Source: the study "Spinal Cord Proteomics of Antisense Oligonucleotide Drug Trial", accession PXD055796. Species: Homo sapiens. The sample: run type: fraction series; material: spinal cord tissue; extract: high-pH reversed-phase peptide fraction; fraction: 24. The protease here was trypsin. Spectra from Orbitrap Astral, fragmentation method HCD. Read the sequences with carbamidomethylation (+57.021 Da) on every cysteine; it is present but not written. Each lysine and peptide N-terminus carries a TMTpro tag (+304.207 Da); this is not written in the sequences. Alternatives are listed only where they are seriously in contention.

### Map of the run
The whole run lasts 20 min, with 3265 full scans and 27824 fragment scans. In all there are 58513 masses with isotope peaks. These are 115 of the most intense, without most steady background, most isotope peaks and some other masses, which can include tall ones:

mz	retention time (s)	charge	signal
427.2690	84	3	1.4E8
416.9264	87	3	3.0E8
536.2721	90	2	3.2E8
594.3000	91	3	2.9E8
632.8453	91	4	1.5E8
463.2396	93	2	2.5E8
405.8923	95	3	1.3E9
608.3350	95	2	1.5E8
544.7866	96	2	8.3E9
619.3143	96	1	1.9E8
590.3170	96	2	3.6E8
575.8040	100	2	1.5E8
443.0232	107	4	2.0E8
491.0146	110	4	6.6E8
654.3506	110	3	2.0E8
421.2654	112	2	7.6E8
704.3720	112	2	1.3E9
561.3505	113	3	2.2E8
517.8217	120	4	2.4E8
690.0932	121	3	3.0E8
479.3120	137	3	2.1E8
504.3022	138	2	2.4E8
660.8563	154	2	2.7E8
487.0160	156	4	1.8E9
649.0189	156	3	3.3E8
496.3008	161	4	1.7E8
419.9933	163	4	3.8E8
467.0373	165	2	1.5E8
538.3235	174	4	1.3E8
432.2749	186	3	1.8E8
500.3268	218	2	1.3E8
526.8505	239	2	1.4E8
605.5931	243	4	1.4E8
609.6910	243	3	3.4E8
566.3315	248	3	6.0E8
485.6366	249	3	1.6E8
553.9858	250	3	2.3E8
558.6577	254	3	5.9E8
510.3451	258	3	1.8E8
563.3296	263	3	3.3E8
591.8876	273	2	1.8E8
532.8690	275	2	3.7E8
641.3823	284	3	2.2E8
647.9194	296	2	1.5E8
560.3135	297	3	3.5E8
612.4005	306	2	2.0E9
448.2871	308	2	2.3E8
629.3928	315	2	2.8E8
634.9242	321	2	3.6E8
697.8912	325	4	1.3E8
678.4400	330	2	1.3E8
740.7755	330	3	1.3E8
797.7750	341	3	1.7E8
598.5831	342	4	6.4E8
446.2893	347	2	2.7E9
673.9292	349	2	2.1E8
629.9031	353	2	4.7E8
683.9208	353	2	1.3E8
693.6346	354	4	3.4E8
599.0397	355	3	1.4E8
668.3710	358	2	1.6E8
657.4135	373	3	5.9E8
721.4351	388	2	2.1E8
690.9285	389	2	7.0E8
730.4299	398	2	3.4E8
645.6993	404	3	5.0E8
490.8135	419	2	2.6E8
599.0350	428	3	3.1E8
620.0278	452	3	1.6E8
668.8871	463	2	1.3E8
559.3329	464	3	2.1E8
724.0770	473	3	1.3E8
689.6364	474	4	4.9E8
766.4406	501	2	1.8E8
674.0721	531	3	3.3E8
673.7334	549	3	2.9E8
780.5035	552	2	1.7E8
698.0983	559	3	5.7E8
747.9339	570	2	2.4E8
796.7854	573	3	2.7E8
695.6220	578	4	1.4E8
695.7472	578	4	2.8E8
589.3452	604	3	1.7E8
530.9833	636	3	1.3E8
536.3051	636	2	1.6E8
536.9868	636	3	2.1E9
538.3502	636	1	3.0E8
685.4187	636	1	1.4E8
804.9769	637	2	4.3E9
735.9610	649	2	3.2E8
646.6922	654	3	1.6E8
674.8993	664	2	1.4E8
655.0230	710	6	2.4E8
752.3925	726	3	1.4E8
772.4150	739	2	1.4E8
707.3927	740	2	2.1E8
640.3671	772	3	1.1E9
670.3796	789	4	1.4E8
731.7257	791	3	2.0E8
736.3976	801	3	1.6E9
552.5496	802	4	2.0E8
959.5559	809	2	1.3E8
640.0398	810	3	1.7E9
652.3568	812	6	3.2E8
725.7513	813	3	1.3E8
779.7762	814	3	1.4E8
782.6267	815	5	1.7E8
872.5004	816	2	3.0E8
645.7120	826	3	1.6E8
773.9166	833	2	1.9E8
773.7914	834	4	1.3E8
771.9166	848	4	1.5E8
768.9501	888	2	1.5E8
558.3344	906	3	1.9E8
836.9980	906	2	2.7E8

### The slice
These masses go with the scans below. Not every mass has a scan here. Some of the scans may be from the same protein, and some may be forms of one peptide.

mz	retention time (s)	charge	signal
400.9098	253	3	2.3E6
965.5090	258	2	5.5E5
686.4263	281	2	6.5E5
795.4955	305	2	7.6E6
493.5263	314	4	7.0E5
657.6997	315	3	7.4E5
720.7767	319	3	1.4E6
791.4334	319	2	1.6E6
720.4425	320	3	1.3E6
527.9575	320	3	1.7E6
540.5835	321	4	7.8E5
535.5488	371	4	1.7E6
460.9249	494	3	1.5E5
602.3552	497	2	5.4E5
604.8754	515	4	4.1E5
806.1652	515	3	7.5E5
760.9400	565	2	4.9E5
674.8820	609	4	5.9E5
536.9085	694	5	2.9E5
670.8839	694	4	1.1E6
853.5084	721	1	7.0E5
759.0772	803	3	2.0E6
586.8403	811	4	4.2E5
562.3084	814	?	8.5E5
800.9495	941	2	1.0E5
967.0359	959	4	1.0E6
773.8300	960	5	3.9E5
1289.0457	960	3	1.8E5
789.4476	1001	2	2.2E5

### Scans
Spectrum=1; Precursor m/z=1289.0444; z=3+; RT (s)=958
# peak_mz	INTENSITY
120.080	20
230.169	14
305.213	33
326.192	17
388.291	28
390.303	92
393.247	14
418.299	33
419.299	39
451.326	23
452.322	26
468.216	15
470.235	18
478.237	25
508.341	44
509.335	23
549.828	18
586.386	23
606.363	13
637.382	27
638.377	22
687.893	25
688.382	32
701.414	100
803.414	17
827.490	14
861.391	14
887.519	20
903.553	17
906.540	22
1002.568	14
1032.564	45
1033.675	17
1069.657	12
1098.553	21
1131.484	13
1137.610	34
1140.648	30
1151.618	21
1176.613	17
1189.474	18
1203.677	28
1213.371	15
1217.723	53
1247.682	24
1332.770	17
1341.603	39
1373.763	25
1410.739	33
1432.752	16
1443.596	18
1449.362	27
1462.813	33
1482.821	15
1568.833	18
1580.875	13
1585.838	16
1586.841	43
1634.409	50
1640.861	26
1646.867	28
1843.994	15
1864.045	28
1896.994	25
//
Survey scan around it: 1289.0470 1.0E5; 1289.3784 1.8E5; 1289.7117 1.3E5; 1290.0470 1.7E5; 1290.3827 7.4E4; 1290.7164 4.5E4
Proposed sequence: LPADVSPINYSLCLKPDLLDFTFEGK, 90%
Source protein: Puromycin-sensitive aminopeptidase (NPEPPS, P55786)
Fragment matches: {"120.080": "immonium F", "305.213": "whole tag", "390.303": "a1", "418.299": "b1", "451.326": "y1", "508.341": "y2", "586.386": "b3", "637.382": "y3", "701.414": "b4", "887.519": "b6", "1032.564": "y6", "1137.610": "y14-NH3^2", "1140.648": "b15^2", "1373.763": "y9", "1432.752": "y19-NH3^2", "1568.833": "y11-NH3", "1585.838": "y11"}

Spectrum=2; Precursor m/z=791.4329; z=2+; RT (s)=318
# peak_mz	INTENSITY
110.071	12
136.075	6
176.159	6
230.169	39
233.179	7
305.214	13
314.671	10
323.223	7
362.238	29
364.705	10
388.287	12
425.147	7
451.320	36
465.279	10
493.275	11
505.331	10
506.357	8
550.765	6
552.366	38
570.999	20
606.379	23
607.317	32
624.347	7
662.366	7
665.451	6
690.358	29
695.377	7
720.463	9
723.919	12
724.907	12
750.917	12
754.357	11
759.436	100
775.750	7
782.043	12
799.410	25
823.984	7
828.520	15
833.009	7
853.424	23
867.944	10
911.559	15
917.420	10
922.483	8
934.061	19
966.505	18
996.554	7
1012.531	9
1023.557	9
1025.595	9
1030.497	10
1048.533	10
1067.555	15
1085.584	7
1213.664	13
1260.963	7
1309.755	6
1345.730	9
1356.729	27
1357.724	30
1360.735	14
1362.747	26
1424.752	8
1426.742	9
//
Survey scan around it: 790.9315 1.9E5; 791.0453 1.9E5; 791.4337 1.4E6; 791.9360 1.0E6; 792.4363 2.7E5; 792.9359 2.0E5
Proposed sequence: GMNM[Oxidation]YLTK, 99%
Source protein: Puromycin-sensitive aminopeptidase (NPEPPS, P55786) (or a close relative)
Fragment matches: {"136.075": "immonium Y", "305.214": "whole tag", "362.238": "b1", "425.147": "int NM[Oxidation]Y", "451.320": "y1", "465.279": "a2", "493.275": "b2", "552.366": "y2", "607.317": "b3", "665.451": "y3", "690.358": "b4-CH4SO", "754.357": "b4", "759.436": "parent-CH4SO^2", "828.520": "y4", "853.424": "b5-CH4SO", "917.420": "b5", "966.505": "b6-CH4SO", "1025.595": "y6-CH4SO", "1030.497": "b6", "1067.555": "b7-CH4SO"}

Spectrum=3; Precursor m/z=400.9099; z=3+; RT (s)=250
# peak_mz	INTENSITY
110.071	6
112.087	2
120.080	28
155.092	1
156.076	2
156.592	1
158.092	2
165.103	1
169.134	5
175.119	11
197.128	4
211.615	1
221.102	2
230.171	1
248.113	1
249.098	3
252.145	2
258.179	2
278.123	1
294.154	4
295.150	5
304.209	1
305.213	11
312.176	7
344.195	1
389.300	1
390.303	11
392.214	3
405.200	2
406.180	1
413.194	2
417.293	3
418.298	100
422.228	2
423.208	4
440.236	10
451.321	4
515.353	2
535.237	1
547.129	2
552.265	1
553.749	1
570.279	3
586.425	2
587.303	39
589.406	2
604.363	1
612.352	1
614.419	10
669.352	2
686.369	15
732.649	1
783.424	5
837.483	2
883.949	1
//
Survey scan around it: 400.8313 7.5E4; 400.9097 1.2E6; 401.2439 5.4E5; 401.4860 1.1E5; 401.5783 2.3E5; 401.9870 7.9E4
Proposed sequence: LPVFQHR, 99%
Source protein: Deaminated glutathione amidase (NIT1, Q86X76)
Fragment matches: {"110.071": "immonium H", "112.087": "immonium R-NH3", "120.080": "immonium F", "156.592": "y2^2", "158.092": "y1-NH3", "169.134": "int PV-CO", "175.119": "y1", "197.128": "int PV", "294.154": "y4^2", "295.150": "y2-NH3", "305.213": "whole tag", "312.176": "y2", "344.195": "int PVF", "390.303": "a1", "392.214": "y6^2", "413.194": "int FQH", "418.298": "b1", "422.228": "y3-H2O", "423.208": "y3-NH3", "440.236": "y3", "515.353": "b2", "570.279": "y4-NH3", "586.425": "a3", "587.303": "y4", "614.419": "b3", "669.352": "y5-NH3", "686.369": "y5", "783.424": "y6"}

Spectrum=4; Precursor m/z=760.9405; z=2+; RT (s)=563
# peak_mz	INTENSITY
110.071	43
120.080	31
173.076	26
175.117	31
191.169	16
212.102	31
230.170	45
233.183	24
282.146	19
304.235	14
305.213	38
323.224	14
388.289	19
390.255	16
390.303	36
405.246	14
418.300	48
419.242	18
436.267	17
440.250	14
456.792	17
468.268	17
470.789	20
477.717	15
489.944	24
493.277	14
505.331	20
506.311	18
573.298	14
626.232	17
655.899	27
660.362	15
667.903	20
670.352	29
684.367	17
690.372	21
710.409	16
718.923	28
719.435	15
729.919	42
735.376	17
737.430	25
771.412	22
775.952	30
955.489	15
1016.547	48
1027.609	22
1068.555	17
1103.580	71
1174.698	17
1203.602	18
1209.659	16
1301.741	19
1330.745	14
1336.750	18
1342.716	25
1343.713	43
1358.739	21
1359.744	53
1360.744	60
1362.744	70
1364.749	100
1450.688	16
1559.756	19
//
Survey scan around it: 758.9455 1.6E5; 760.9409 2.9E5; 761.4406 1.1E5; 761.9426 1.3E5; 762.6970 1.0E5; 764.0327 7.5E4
Proposed sequence: LSPPAGLFTSAR, 45%
Source protein: Signal transducer and activator of transcription 5A (STAT5A, P42229), if the peptide is right
Fragment matches: {"120.080": "immonium F", "175.117": "y1", "305.213": "whole tag", "390.303": "a1", "418.300": "b1", "505.331": "b2", "1016.547": "y10", "1103.580": "y11"}

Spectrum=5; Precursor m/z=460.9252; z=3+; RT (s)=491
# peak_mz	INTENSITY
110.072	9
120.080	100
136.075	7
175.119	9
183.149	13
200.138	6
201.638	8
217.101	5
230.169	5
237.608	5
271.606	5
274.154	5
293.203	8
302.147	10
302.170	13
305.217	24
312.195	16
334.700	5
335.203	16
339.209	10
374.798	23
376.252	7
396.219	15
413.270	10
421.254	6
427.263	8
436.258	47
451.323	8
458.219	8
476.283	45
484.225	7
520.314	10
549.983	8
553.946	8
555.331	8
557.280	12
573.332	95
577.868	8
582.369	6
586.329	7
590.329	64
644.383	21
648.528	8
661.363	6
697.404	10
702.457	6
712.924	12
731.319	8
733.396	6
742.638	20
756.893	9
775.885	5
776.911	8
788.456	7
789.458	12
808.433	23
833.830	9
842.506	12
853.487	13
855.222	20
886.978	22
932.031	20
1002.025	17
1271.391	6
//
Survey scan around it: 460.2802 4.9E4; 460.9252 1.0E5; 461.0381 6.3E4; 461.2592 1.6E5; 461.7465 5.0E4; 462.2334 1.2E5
Proposed sequence: MPGFAPLTSR, 99%
Source protein: Tubulin beta-2A chain (TUBB2A, Q13885) (or a close relative)
Fragment matches: {"120.080": "immonium F", "175.119": "y1", "302.170": "int LTS", "305.217": "whole tag", "396.219": "y7^2", "436.258": "b1", "476.283": "y4", "555.331": "y5-H2O", "573.332": "y5", "590.329": "b3", "644.383": "y6", "808.433": "b5"}

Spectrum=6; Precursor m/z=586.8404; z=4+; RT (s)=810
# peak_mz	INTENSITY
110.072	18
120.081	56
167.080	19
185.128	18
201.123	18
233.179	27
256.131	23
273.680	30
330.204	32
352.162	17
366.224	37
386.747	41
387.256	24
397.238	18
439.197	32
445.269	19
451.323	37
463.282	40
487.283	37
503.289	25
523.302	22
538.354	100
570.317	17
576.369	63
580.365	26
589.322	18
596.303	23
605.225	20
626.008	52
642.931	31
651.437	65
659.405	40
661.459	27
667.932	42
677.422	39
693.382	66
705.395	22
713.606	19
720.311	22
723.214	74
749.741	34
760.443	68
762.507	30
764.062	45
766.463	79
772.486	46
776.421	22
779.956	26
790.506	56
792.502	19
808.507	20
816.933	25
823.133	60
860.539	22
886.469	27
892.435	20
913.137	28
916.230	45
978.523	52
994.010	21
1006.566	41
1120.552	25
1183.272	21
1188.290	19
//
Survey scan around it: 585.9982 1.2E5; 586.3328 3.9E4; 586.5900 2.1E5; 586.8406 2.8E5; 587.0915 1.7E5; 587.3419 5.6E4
Proposed sequence: ASLTLSGGPSALAFDLSK via the M+1 peak, 99%
Source protein: Protein PAXX (PAXX, Q9BUH6)
Fragment matches: {"120.081": "immonium F", "256.131": "int PSA", "445.269": "b2-H2O", "451.323": "y1", "463.282": "b2", "538.354": "y2", "576.369": "b3", "651.437": "y3", "659.405": "b4-H2O", "677.422": "b4", "705.395": "y11^2", "762.507": "a5", "766.463": "y4", "772.486": "b5-H2O", "790.506": "b5"}

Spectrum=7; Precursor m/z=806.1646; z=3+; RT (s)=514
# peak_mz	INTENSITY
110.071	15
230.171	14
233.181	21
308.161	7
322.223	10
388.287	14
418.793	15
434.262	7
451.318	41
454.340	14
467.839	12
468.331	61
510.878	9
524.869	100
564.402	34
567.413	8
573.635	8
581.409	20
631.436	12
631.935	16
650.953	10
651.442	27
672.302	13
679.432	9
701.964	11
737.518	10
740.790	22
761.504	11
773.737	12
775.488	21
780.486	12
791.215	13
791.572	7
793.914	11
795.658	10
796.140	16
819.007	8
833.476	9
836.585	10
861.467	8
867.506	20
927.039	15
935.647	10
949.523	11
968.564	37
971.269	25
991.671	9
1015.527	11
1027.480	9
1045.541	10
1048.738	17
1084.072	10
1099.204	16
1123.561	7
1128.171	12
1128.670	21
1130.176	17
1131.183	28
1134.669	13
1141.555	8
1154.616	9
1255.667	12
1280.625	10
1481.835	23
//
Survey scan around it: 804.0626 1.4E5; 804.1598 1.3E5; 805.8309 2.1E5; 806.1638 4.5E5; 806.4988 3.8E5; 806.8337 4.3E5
Proposed sequence: KVVLLTGETSTDLK, 99%
Source protein: U5 small nuclear ribonucleoprotein 200 kDa helicase (SNRNP200, O75643)
Fragment matches: {"418.793": "b2^2", "434.262": "y5^2", "451.318": "y1", "468.331": "b3^2", "524.869": "b4^2", "564.402": "y2", "581.409": "b5^2", "631.935": "b6^2", "651.442": "b7-H2O^2", "679.432": "y3", "737.518": "b1", "775.488": "b9^2", "780.486": "y4", "819.007": "b10^2", "836.585": "b2", "867.506": "y5", "927.039": "b12^2", "935.647": "b3", "968.564": "y6", "1048.738": "b4", "1154.616": "y8", "1255.667": "y9", "1481.835": "y11"}

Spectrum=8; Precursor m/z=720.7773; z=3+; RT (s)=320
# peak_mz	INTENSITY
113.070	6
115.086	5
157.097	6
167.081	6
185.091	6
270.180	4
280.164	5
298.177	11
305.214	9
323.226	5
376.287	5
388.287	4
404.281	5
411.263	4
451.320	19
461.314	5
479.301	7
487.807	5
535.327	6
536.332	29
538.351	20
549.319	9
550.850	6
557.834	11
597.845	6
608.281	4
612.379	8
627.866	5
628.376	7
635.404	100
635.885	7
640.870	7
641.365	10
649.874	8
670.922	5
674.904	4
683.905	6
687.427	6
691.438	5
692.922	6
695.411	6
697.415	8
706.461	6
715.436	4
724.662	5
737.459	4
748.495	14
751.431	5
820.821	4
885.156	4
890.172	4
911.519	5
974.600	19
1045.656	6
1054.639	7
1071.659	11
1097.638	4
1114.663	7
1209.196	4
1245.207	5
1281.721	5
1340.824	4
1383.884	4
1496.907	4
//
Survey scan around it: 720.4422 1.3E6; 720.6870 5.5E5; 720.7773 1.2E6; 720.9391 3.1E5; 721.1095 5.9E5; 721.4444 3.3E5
Proposed sequence: RPAVASARPSILPSK via the M+2 peak, 90%
Source protein: Microtubule-associated protein 4 (MAP4, P27816)
Fragment matches: {"280.164": "int PSI-H2O", "298.177": "int PSI", "305.214": "whole tag", "411.263": "int PSIL", "451.320": "y1", "461.314": "b1", "538.351": "y2", "612.379": "b3-NH3", "635.404": "y3", "640.870": "b10-NH3^2", "697.415": "b11-NH3^2", "748.495": "y4", "1045.656": "y7"}

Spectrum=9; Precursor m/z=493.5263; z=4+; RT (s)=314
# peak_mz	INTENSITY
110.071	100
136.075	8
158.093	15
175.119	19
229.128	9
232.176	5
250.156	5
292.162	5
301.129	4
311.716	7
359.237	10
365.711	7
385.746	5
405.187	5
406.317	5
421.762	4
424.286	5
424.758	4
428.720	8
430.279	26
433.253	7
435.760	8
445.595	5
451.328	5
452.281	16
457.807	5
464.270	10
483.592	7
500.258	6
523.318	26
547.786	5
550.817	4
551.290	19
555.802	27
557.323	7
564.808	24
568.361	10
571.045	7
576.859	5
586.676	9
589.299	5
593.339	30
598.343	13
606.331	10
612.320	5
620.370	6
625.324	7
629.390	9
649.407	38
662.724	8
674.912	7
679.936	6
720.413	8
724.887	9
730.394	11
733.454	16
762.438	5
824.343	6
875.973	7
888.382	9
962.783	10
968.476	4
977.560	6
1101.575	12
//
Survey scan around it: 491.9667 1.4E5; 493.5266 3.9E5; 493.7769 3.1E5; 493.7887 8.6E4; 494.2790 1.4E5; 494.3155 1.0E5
Proposed sequence: FAPLHGGGSLHYALAR, 99%
Source protein: Neurofilament heavy polypeptide (NEFH, P12036)
Fragment matches: {"110.071": "immonium H", "136.075": "immonium Y", "158.093": "y1-NH3", "175.119": "y1", "229.128": "y2-NH3", "301.129": "int HY", "359.237": "y3", "424.286": "a1", "430.279": "y4", "435.760": "b5^2", "452.281": "b1", "464.270": "b6^2", "483.592": "y14^3", "523.318": "b2", "551.290": "y11^2", "555.802": "b9-H2O^2", "564.808": "b9^2", "593.339": "y5", "620.370": "b3", "724.887": "y14^2", "730.394": "y6", "733.454": "b4", "1101.575": "y11"}

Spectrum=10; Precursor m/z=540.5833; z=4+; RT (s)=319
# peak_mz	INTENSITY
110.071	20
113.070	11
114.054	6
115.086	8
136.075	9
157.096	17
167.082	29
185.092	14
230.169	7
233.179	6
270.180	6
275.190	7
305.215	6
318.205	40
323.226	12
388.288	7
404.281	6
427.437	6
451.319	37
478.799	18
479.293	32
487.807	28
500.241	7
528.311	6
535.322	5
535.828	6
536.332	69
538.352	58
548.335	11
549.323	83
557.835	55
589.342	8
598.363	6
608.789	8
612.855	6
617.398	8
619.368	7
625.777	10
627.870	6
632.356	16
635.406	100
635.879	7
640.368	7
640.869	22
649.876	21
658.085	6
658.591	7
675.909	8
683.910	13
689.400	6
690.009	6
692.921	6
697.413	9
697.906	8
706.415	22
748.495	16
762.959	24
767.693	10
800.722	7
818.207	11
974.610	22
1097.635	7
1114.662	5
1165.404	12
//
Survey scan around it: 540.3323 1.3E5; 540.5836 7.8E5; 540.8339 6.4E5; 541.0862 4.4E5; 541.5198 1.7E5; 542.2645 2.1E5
Proposed sequence: RPAVASAR[Deamidated]PSILPSK, 90%
Source protein: Microtubule-associated protein 4 (MAP4, P27816)
Fragment matches: {"157.096": "int PS-CO", "167.082": "int PS-H2O", "185.092": "int PS", "305.215": "whole tag", "318.205": "y3^2", "451.319": "y1", "479.293": "b7^2", "536.332": "parent-NH3^4", "538.352": "y2", "549.323": "b8-NH3^2", "557.835": "b8^2", "617.398": "y3-H2O", "635.406": "y3", "640.869": "b10-H2O^2", "649.876": "b10^2", "697.413": "b11-H2O^2", "697.906": "b11-NH3^2", "706.415": "b11^2", "748.495": "y4", "762.959": "b12^2", "1097.635": "b8-NH3", "1114.662": "b8"}

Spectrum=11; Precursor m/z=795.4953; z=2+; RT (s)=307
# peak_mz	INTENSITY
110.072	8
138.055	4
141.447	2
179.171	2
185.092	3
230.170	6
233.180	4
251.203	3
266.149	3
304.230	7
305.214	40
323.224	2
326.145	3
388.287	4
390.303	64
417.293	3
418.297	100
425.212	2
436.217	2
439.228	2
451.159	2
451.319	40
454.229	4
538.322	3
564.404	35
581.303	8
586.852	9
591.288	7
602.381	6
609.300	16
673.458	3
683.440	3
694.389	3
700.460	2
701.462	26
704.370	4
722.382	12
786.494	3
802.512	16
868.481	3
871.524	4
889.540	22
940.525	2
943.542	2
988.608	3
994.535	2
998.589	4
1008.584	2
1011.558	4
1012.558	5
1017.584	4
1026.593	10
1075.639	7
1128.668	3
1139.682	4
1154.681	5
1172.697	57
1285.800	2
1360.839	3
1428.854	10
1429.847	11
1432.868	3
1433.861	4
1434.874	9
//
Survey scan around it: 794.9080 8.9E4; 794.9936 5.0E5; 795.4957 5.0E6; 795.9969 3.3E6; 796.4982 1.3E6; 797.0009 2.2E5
Proposed sequence: IPSVSTHIK, 99%
Source protein: Neurofilament heavy polypeptide (NEFH, P12036)
Fragment matches: {"110.072": "immonium H", "185.092": "int PS", "305.214": "whole tag", "326.145": "int STH", "390.303": "a1", "418.297": "b1", "425.212": "int VSTH", "439.228": "int STHI", "451.319": "y1", "538.322": "y7^2", "564.404": "y2", "586.852": "y8^2", "602.381": "b3", "609.300": "int PSVSTH", "673.458": "a4", "683.440": "b4-H2O", "701.462": "b4", "786.494": "parent-H2O^2", "802.512": "y4", "871.524": "b6-H2O", "889.540": "b6", "988.608": "y6", "998.589": "a7", "1008.584": "b7-H2O", "1026.593": "b7", "1075.639": "y7", "1139.682": "b8", "1154.681": "y8-H2O", "1172.697": "y8"}

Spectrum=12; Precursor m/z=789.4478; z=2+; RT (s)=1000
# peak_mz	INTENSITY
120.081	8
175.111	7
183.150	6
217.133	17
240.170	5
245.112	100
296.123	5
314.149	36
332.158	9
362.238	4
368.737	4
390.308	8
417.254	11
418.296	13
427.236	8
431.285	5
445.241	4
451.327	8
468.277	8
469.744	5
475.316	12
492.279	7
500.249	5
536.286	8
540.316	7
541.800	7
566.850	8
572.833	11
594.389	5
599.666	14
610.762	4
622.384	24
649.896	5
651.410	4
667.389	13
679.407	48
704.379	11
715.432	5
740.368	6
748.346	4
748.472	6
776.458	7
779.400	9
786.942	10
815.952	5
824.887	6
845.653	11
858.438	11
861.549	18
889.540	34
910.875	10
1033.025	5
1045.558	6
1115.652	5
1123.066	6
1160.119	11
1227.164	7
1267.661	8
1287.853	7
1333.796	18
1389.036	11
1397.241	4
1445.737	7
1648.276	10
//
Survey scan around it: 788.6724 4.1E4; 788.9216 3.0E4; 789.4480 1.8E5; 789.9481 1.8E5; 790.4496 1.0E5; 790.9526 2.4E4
Proposed sequence: IGFGPIPFSLPE, 99%
Source protein: Neurofilament heavy polypeptide (NEFH, P12036)
Fragment matches: {"120.081": "immonium F", "245.112": "y2", "314.149": "int PFS-H2O", "332.158": "int PFS", "418.296": "b1", "445.241": "int IPFS", "475.316": "b2", "594.389": "a3", "622.384": "b3", "651.410": "a4", "679.407": "b4", "776.458": "b5", "861.549": "a6", "889.540": "b6", "1115.652": "b8-H2O"}

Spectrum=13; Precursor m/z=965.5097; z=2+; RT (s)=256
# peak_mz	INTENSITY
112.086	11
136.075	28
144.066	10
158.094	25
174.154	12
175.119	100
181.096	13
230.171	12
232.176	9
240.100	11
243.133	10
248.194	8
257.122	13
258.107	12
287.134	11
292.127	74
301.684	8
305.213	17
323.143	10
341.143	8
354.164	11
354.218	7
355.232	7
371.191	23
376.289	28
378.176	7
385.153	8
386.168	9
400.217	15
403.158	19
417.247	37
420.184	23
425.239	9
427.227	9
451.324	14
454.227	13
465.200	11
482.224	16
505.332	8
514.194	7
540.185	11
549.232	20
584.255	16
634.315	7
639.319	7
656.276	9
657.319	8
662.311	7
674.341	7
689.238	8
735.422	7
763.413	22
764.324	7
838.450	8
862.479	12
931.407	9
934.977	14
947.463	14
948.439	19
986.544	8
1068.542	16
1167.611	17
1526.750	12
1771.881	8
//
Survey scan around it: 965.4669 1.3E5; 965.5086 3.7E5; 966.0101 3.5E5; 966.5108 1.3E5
Proposed sequence: VTEEVTEEEEK, 80%
Source protein: Neurofilament heavy polypeptide (NEFH, P12036), if the peptide is right
Fragment matches: {"376.289": "a1", "451.324": "y1", "505.332": "b2", "735.422": "a4", "763.413": "b4", "838.450": "y4", "862.479": "b5", "1068.542": "y6", "1167.611": "y7", "1526.750": "y10"}

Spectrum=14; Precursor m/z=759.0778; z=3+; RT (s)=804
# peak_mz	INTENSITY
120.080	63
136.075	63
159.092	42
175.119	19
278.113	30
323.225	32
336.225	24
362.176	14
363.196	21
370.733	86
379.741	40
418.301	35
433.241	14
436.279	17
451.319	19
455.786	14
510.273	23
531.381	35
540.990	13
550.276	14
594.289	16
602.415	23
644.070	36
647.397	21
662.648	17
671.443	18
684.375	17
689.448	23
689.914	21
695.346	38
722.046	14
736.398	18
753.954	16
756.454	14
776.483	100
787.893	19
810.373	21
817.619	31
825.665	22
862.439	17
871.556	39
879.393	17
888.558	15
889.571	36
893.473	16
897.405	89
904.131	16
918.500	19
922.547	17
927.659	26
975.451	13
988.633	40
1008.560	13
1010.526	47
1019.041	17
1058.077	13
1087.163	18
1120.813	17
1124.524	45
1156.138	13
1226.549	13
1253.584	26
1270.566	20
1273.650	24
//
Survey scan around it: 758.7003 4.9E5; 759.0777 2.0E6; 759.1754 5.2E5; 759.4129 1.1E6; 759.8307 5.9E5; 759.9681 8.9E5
Proposed sequence: ILASSLVYNISDGQFTSR, 99%
Source protein: Isoform 5 of Probable E3 ubiquitin-protein ligase HECTD4 (HECTD4, Q9Y4D8-5)
Fragment matches: {"120.080": "immonium F", "136.075": "immonium Y", "175.119": "y1", "278.113": "int YN", "363.196": "y3", "418.301": "b1", "510.273": "y4", "531.381": "b2", "602.415": "b3", "671.443": "b4-H2O", "689.448": "b4", "695.346": "y6", "776.483": "b5", "810.373": "y7", "871.556": "b6-H2O", "879.393": "y8-H2O", "889.571": "b6", "897.405": "y8", "988.633": "b7", "1124.524": "y10", "1270.566": "y11-NH3"}

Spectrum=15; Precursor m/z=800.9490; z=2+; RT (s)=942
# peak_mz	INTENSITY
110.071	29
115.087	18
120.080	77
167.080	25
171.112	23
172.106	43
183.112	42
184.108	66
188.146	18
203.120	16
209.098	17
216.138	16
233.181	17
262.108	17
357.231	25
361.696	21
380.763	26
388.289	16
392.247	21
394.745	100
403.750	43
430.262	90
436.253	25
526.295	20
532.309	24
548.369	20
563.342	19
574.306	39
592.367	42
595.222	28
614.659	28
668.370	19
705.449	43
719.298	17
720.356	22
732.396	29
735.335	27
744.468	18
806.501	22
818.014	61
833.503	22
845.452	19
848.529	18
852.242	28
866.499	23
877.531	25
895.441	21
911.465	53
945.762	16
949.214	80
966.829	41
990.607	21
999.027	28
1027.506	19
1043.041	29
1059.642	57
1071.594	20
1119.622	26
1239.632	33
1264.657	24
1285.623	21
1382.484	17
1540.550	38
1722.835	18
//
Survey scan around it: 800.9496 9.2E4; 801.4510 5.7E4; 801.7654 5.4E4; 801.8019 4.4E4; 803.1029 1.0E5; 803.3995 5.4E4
Proposed sequence: SISITALSVQMF, 75%
Source protein: E3 ubiquitin-protein ligase UBR1 (UBR1, Q8IWV7), if the peptide is right
Fragment matches: {"120.080": "immonium F", "392.247": "b1", "592.367": "b3", "705.449": "b4", "806.501": "b5", "877.531": "b6", "990.607": "b7", "1059.642": "b8-H2O"}

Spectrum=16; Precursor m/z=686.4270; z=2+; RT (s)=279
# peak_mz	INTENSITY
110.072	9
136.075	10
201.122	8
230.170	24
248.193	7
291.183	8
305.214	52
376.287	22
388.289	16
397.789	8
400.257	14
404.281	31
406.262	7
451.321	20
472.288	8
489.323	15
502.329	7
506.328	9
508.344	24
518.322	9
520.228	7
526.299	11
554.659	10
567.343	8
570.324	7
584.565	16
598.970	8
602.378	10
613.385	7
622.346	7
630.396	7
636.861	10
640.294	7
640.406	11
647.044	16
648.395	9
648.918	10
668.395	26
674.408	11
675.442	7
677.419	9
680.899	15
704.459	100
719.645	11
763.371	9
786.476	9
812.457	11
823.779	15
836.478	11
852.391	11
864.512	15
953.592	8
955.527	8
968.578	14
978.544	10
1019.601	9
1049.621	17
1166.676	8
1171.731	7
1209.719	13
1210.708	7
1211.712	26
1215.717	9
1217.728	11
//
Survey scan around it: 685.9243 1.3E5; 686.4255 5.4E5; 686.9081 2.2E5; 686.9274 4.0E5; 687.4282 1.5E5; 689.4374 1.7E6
Proposed sequence: none found

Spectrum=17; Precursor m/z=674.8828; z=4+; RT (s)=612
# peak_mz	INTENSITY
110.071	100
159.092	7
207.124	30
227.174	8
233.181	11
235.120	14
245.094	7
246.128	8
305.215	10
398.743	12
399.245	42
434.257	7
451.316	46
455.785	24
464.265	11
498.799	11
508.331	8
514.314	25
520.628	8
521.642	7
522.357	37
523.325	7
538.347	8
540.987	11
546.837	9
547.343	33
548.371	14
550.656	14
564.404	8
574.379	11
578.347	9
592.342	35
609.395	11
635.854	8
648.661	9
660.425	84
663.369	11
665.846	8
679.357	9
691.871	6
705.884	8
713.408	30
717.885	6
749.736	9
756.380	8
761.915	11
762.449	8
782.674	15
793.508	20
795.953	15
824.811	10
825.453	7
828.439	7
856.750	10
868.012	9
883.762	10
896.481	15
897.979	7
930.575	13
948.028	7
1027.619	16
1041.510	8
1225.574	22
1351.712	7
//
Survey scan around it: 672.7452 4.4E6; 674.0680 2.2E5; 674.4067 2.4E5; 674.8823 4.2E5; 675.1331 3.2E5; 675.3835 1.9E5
Proposed sequence: EIIHLLCIEPM[Oxidation]PHSAIAK, 99%
Source protein: E3 ubiquitin-protein ligase UBR1 (UBR1, Q8IWV7)
Fragment matches: {"110.071": "immonium H", "207.124": "int PH-CO", "227.174": "int II", "235.120": "int PH", "245.094": "int PM[Oxidation]", "305.215": "whole tag", "399.245": "b4^2", "434.257": "b1", "451.316": "y1", "455.785": "b5^2", "514.314": "y7^2", "522.357": "y2", "547.343": "b2", "592.342": "b7^2", "660.425": "b3", "691.871": "y10-H2O^2", "713.408": "b9^2", "793.508": "y5", "828.439": "y12-H2O^2", "930.575": "y6", "1027.619": "y7"}

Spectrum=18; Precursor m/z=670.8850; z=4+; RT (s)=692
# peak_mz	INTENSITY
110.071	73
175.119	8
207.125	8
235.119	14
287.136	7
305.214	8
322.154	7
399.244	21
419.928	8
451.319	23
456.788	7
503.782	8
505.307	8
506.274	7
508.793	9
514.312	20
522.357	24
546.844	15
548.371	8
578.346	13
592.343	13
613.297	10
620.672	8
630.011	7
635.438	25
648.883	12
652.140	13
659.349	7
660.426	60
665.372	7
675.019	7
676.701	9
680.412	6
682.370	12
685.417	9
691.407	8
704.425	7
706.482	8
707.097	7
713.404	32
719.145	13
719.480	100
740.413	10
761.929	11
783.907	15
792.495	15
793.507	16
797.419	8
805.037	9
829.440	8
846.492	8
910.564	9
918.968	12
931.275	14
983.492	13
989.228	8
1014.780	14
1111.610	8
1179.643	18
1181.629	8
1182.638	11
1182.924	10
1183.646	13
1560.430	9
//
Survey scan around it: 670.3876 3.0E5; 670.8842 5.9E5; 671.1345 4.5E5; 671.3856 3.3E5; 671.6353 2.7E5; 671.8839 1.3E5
Relative to scan 17, this peptide measures about 15.99 Da lighter. Recurring here: scan 17's b3, b4^2, b7^2, b9^2, y1, y2, y5 and y7^2.
Proposed sequence: EIIHLLCIEPMPHSAIAK, 99%
Source protein: E3 ubiquitin-protein ligase UBR1 (UBR1, Q8IWV7)
Fragment matches: {"110.071": "immonium H", "207.125": "int PH-CO", "235.119": "int PH", "305.214": "whole tag", "399.244": "b4^2", "451.319": "y1", "505.307": "y7-H2O^2", "506.274": "int PHSAI", "514.312": "y7^2", "522.357": "y2", "592.343": "b7^2", "630.011": "b13^3", "635.438": "y3", "648.883": "b8^2", "660.426": "b3", "706.482": "y4", "713.404": "b9^2", "740.413": "y11-H2O^2", "761.929": "b10^2", "793.507": "y5", "829.440": "y12^2", "910.564": "b5"}

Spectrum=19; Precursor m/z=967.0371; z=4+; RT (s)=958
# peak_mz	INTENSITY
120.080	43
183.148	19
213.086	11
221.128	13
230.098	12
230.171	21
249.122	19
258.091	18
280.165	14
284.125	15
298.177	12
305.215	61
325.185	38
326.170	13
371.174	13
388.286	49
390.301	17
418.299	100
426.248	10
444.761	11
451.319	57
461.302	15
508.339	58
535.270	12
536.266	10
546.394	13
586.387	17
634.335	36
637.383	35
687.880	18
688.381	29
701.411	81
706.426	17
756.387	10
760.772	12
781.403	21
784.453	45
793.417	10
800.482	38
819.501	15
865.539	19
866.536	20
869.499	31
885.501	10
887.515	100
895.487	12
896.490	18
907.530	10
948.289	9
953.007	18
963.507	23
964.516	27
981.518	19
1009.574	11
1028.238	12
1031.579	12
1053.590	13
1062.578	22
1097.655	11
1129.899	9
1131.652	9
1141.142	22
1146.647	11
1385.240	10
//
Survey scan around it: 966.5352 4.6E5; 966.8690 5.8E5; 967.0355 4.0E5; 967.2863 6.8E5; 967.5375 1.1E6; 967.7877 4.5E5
The same neutral mass as scan 1, at another charge and at about the same time. Shared peaks include scan 1's b1, b3, b4, b6, y1, y2 and y3.
Proposed sequence: LPADVSPINYSLCLKPDLLDFTFEGK, 99%
Source protein: Puromycin-sensitive aminopeptidase (NPEPPS, P55786)
Fragment matches: {"120.080": "immonium F", "213.086": "int PD", "221.128": "int FT-CO", "249.122": "int FT", "280.165": "int SPI-H2O", "284.125": "int PAD", "298.177": "int SPI", "305.215": "whole tag", "325.185": "int PIN", "326.170": "int PDL", "390.301": "a1", "418.299": "b1", "451.319": "y1", "508.339": "y2", "546.394": "int LK", "586.387": "b3", "637.383": "y3", "701.411": "b4", "706.426": "int CLK", "784.453": "y4", "793.417": "y11^2", "800.482": "b5", "819.501": "int LCLK", "869.499": "b6-H2O", "885.501": "y5", "887.515": "b6", "1009.574": "y12^2", "1097.655": "b8", "1131.652": "b15-H2O^2"}

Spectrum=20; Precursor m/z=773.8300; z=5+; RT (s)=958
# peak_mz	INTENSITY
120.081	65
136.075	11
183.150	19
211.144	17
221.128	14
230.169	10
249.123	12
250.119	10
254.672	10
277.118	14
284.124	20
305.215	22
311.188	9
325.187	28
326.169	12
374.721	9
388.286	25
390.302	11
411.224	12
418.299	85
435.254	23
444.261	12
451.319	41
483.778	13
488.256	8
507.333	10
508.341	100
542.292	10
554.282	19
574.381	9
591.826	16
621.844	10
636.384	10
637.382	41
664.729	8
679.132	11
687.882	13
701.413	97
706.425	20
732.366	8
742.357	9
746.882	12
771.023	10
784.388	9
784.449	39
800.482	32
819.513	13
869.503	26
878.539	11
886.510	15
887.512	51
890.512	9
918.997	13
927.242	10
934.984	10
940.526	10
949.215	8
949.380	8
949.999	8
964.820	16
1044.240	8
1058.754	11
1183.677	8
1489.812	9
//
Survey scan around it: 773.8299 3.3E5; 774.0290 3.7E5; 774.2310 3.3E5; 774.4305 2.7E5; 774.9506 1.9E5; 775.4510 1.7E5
The same neutral mass as scan 1, in a different charge state and at about the same time. Recurring here: that scan's b1, b4, b6, y1, y2 and y3.
Proposed sequence: LPADVSPINYSLCLKPDLLDFTFEGK, 90%
Source protein: Puromycin-sensitive aminopeptidase (NPEPPS, P55786)
Fragment matches: {"120.081": "immonium F", "136.075": "immonium Y", "183.150": "int PI-CO", "211.144": "int PI", "221.128": "int FT-CO", "249.123": "int FT", "254.672": "y2^2", "277.118": "int FE", "284.124": "int PAD", "305.215": "whole tag", "325.187": "int PIN", "326.169": "int PDL", "390.302": "a1", "418.299": "b1", "451.319": "y1", "508.341": "y2", "554.282": "int PDLLD", "637.382": "y3", "701.413": "b4", "706.425": "int CLK", "784.449": "y4", "800.482": "b5", "869.503": "b6-H2O", "887.512": "b6", "1489.812": "y20^2"}

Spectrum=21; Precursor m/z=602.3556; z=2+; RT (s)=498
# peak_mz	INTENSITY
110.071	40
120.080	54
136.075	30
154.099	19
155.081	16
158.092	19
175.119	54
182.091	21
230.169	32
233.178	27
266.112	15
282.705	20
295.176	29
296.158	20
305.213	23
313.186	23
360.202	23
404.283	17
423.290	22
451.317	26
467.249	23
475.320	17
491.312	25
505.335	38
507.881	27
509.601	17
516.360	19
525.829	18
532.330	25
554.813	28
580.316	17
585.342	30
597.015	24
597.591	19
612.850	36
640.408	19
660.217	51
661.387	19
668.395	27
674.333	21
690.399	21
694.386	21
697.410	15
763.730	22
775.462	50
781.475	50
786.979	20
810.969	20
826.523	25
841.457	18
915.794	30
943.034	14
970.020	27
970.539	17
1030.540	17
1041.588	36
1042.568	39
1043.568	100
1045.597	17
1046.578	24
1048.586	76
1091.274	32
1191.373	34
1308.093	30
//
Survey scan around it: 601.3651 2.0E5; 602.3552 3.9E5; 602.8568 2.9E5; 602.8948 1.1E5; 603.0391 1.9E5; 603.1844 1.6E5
Proposed sequence: SLYLFTR, 40%
Source protein: Alpha-catulin (CTNNAL1, Q9UBT7), if the peptide is right
Fragment matches: {"120.080": "immonium F", "136.075": "immonium Y", "158.092": "y1-NH3", "175.119": "y1", "305.213": "whole tag", "505.335": "b2", "640.408": "a3", "668.395": "b3", "781.475": "b4"}

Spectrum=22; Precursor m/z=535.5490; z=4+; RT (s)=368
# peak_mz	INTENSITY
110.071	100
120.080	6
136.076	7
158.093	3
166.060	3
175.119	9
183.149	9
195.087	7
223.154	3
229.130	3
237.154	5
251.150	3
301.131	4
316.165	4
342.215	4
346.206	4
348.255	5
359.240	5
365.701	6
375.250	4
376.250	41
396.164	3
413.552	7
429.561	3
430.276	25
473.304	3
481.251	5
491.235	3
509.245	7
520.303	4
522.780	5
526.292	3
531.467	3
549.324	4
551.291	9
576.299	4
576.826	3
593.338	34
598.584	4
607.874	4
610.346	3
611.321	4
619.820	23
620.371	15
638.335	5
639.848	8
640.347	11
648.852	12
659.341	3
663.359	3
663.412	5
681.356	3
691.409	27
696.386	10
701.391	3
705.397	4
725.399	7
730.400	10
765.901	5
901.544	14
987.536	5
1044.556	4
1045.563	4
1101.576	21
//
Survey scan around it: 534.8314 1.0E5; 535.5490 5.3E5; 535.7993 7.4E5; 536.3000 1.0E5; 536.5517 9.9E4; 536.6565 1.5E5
Against scan 9, this peptide measures about 168.09 Da heavier. Shared peaks include scan 9's y1, y3, y4, y5, y6, y11 and y11^2. Moved by the same mass, divided by the ion's charge: scan 9's b1 to 620.371 (b3 here), b2 to 691.409 (b4 here), b4 to 901.544 (b6 here), b9^2 to 648.852 (b11^2 here).
Proposed sequence: APFAPLHGGGSLHYALAR, 99%
Source protein: Neurofilament heavy polypeptide (NEFH, P12036)
Fragment matches: {"110.071": "immonium H", "120.080": "immonium F", "136.076": "immonium Y", "158.093": "y1-NH3", "175.119": "y1", "195.087": "int HG", "223.154": "int LH-CO", "229.130": "y2-NH3", "251.150": "int LH", "301.131": "int HY", "316.165": "int PFA", "342.215": "y3-NH3", "348.255": "a1", "359.240": "y3", "365.701": "y6^2", "376.250": "b1", "413.552": "y12^3", "430.276": "y4", "473.304": "b2", "522.780": "y10^2", "551.291": "y11^2", "576.826": "b9^2", "593.338": "y5", "619.820": "y12^2", "620.371": "b3", "639.848": "b11-H2O^2", "640.347": "b11-H2O^2+i", "648.852": "b11^2", "663.359": "int PFAPLH", "663.412": "a4", "691.409": "b4", "696.386": "b12-H2O^2", "705.397": "b12^2", "730.400": "y6", "901.544": "b6", "987.536": "y9", "1044.556": "y10", "1045.563": "y10+i", "1101.576": "y11"}

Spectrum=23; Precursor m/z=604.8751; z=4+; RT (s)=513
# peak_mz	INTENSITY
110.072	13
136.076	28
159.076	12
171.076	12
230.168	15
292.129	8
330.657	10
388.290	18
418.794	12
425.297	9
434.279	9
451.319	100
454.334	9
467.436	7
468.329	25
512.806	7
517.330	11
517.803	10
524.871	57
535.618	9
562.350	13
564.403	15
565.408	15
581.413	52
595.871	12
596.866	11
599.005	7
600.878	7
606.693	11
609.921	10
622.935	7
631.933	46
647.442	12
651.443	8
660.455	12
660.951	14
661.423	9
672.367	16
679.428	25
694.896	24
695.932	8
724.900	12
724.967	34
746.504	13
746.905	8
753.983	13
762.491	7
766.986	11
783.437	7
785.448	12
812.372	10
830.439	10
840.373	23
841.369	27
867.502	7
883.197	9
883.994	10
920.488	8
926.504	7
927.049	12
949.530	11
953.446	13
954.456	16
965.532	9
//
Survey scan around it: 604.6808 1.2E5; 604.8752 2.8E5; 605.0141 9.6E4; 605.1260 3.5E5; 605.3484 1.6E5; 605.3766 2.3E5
Same neutral mass as scan 7, at another charge and at about the same time. The peaks in common include that scan's b4^2, b5^2, b6^2, b12^2, y1, y2, y3 and y5.
Proposed sequence: KVVLLTGETSTDLK, 99%
Source protein: U5 small nuclear ribonucleoprotein 200 kDa helicase (SNRNP200, O75643)
Fragment matches: {"159.076": "int TG", "418.794": "b2^2", "451.319": "y1", "468.329": "b3^2", "524.871": "b4^2", "564.403": "y2", "581.413": "b5^2", "622.935": "b6-H2O^2", "631.933": "b6^2", "651.443": "b7-H2O^2", "661.423": "y3-H2O", "679.428": "y3", "724.967": "b8^2", "766.986": "b9-NH3^2", "867.502": "y5", "927.049": "b12^2"}

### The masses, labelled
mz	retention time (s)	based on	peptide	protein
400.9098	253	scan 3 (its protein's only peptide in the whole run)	LPVFQHR	NIT1 (rests on one peptide)
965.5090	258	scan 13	VTEEVTEEEEK (uncertain)	NEFH, if the peptide is right
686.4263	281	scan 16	unknown	-
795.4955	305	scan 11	IPSVSTHIK	NEFH
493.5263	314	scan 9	FAPLHGGGSLHYALAR	NEFH
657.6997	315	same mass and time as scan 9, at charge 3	FAPLHGGGSLHYALAR	NEFH
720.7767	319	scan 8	RPAVASARPSILPSK via the M+2 peak	MAP4
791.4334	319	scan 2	GMNM[Oxidation]YLTK	NPEPPS (or a close relative)
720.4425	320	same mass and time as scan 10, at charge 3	RPAVASAR[Deamidated]PSILPSK	MAP4
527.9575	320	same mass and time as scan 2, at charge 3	GMNM[Oxidation]YLTK	NPEPPS (or a close relative)
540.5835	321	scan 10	RPAVASAR[Deamidated]PSILPSK	MAP4
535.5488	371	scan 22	APFAPLHGGGSLHYALAR	NEFH
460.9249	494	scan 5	MPGFAPLTSR	TUBB2A (or a close relative)
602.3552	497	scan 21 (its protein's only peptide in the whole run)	SLYLFTR (only a guess)	CTNNAL1, if the peptide is right (rests on one peptide)
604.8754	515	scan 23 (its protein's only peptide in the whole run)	KVVLLTGETSTDLK	SNRNP200 (rests on one peptide)
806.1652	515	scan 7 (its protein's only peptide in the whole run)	KVVLLTGETSTDLK	SNRNP200 (rests on one peptide)
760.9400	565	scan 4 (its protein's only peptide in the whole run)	LSPPAGLFTSAR (only a guess)	STAT5A, if the peptide is right (rests on one peptide)
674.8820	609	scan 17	EIIHLLCIEPM[Oxidation]PHSAIAK	UBR1
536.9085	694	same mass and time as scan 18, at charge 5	EIIHLLCIEPMPHSAIAK	UBR1
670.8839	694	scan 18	EIIHLLCIEPMPHSAIAK	UBR1
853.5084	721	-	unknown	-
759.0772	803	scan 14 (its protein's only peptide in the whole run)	ILASSLVYNISDGQFTSR	HECTD4 (rests on one peptide)
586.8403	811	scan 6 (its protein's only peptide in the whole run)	ASLTLSGGPSALAFDLSK via the M+1 peak	PAXX (rests on one peptide)
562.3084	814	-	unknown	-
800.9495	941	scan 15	SISITALSVQMF (uncertain)	UBR1, if the peptide is right
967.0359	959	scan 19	LPADVSPINYSLCLKPDLLDFTFEGK	NPEPPS
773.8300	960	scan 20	LPADVSPINYSLCLKPDLLDFTFEGK	NPEPPS
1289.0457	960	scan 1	LPADVSPINYSLCLKPDLLDFTFEGK	NPEPPS
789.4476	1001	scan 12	IGFGPIPFSLPE	NEFH

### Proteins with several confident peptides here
- Scans 1, 2, 19 and 20: 2 peptides of Puromycin-sensitive aminopeptidase (NPEPPS, P55786). These scans cover residues 54-79 and 460-467 of its 919 residues. 1 of the peptides could also come from a close relative.
- Scans 9, 11, 12 and 22: 4 peptides of Neurofilament heavy polypeptide (NEFH, P12036). These scans cover residues 13-30, 413-424 and 429-437 of its 1020 residues. Scan 13 may belong here too.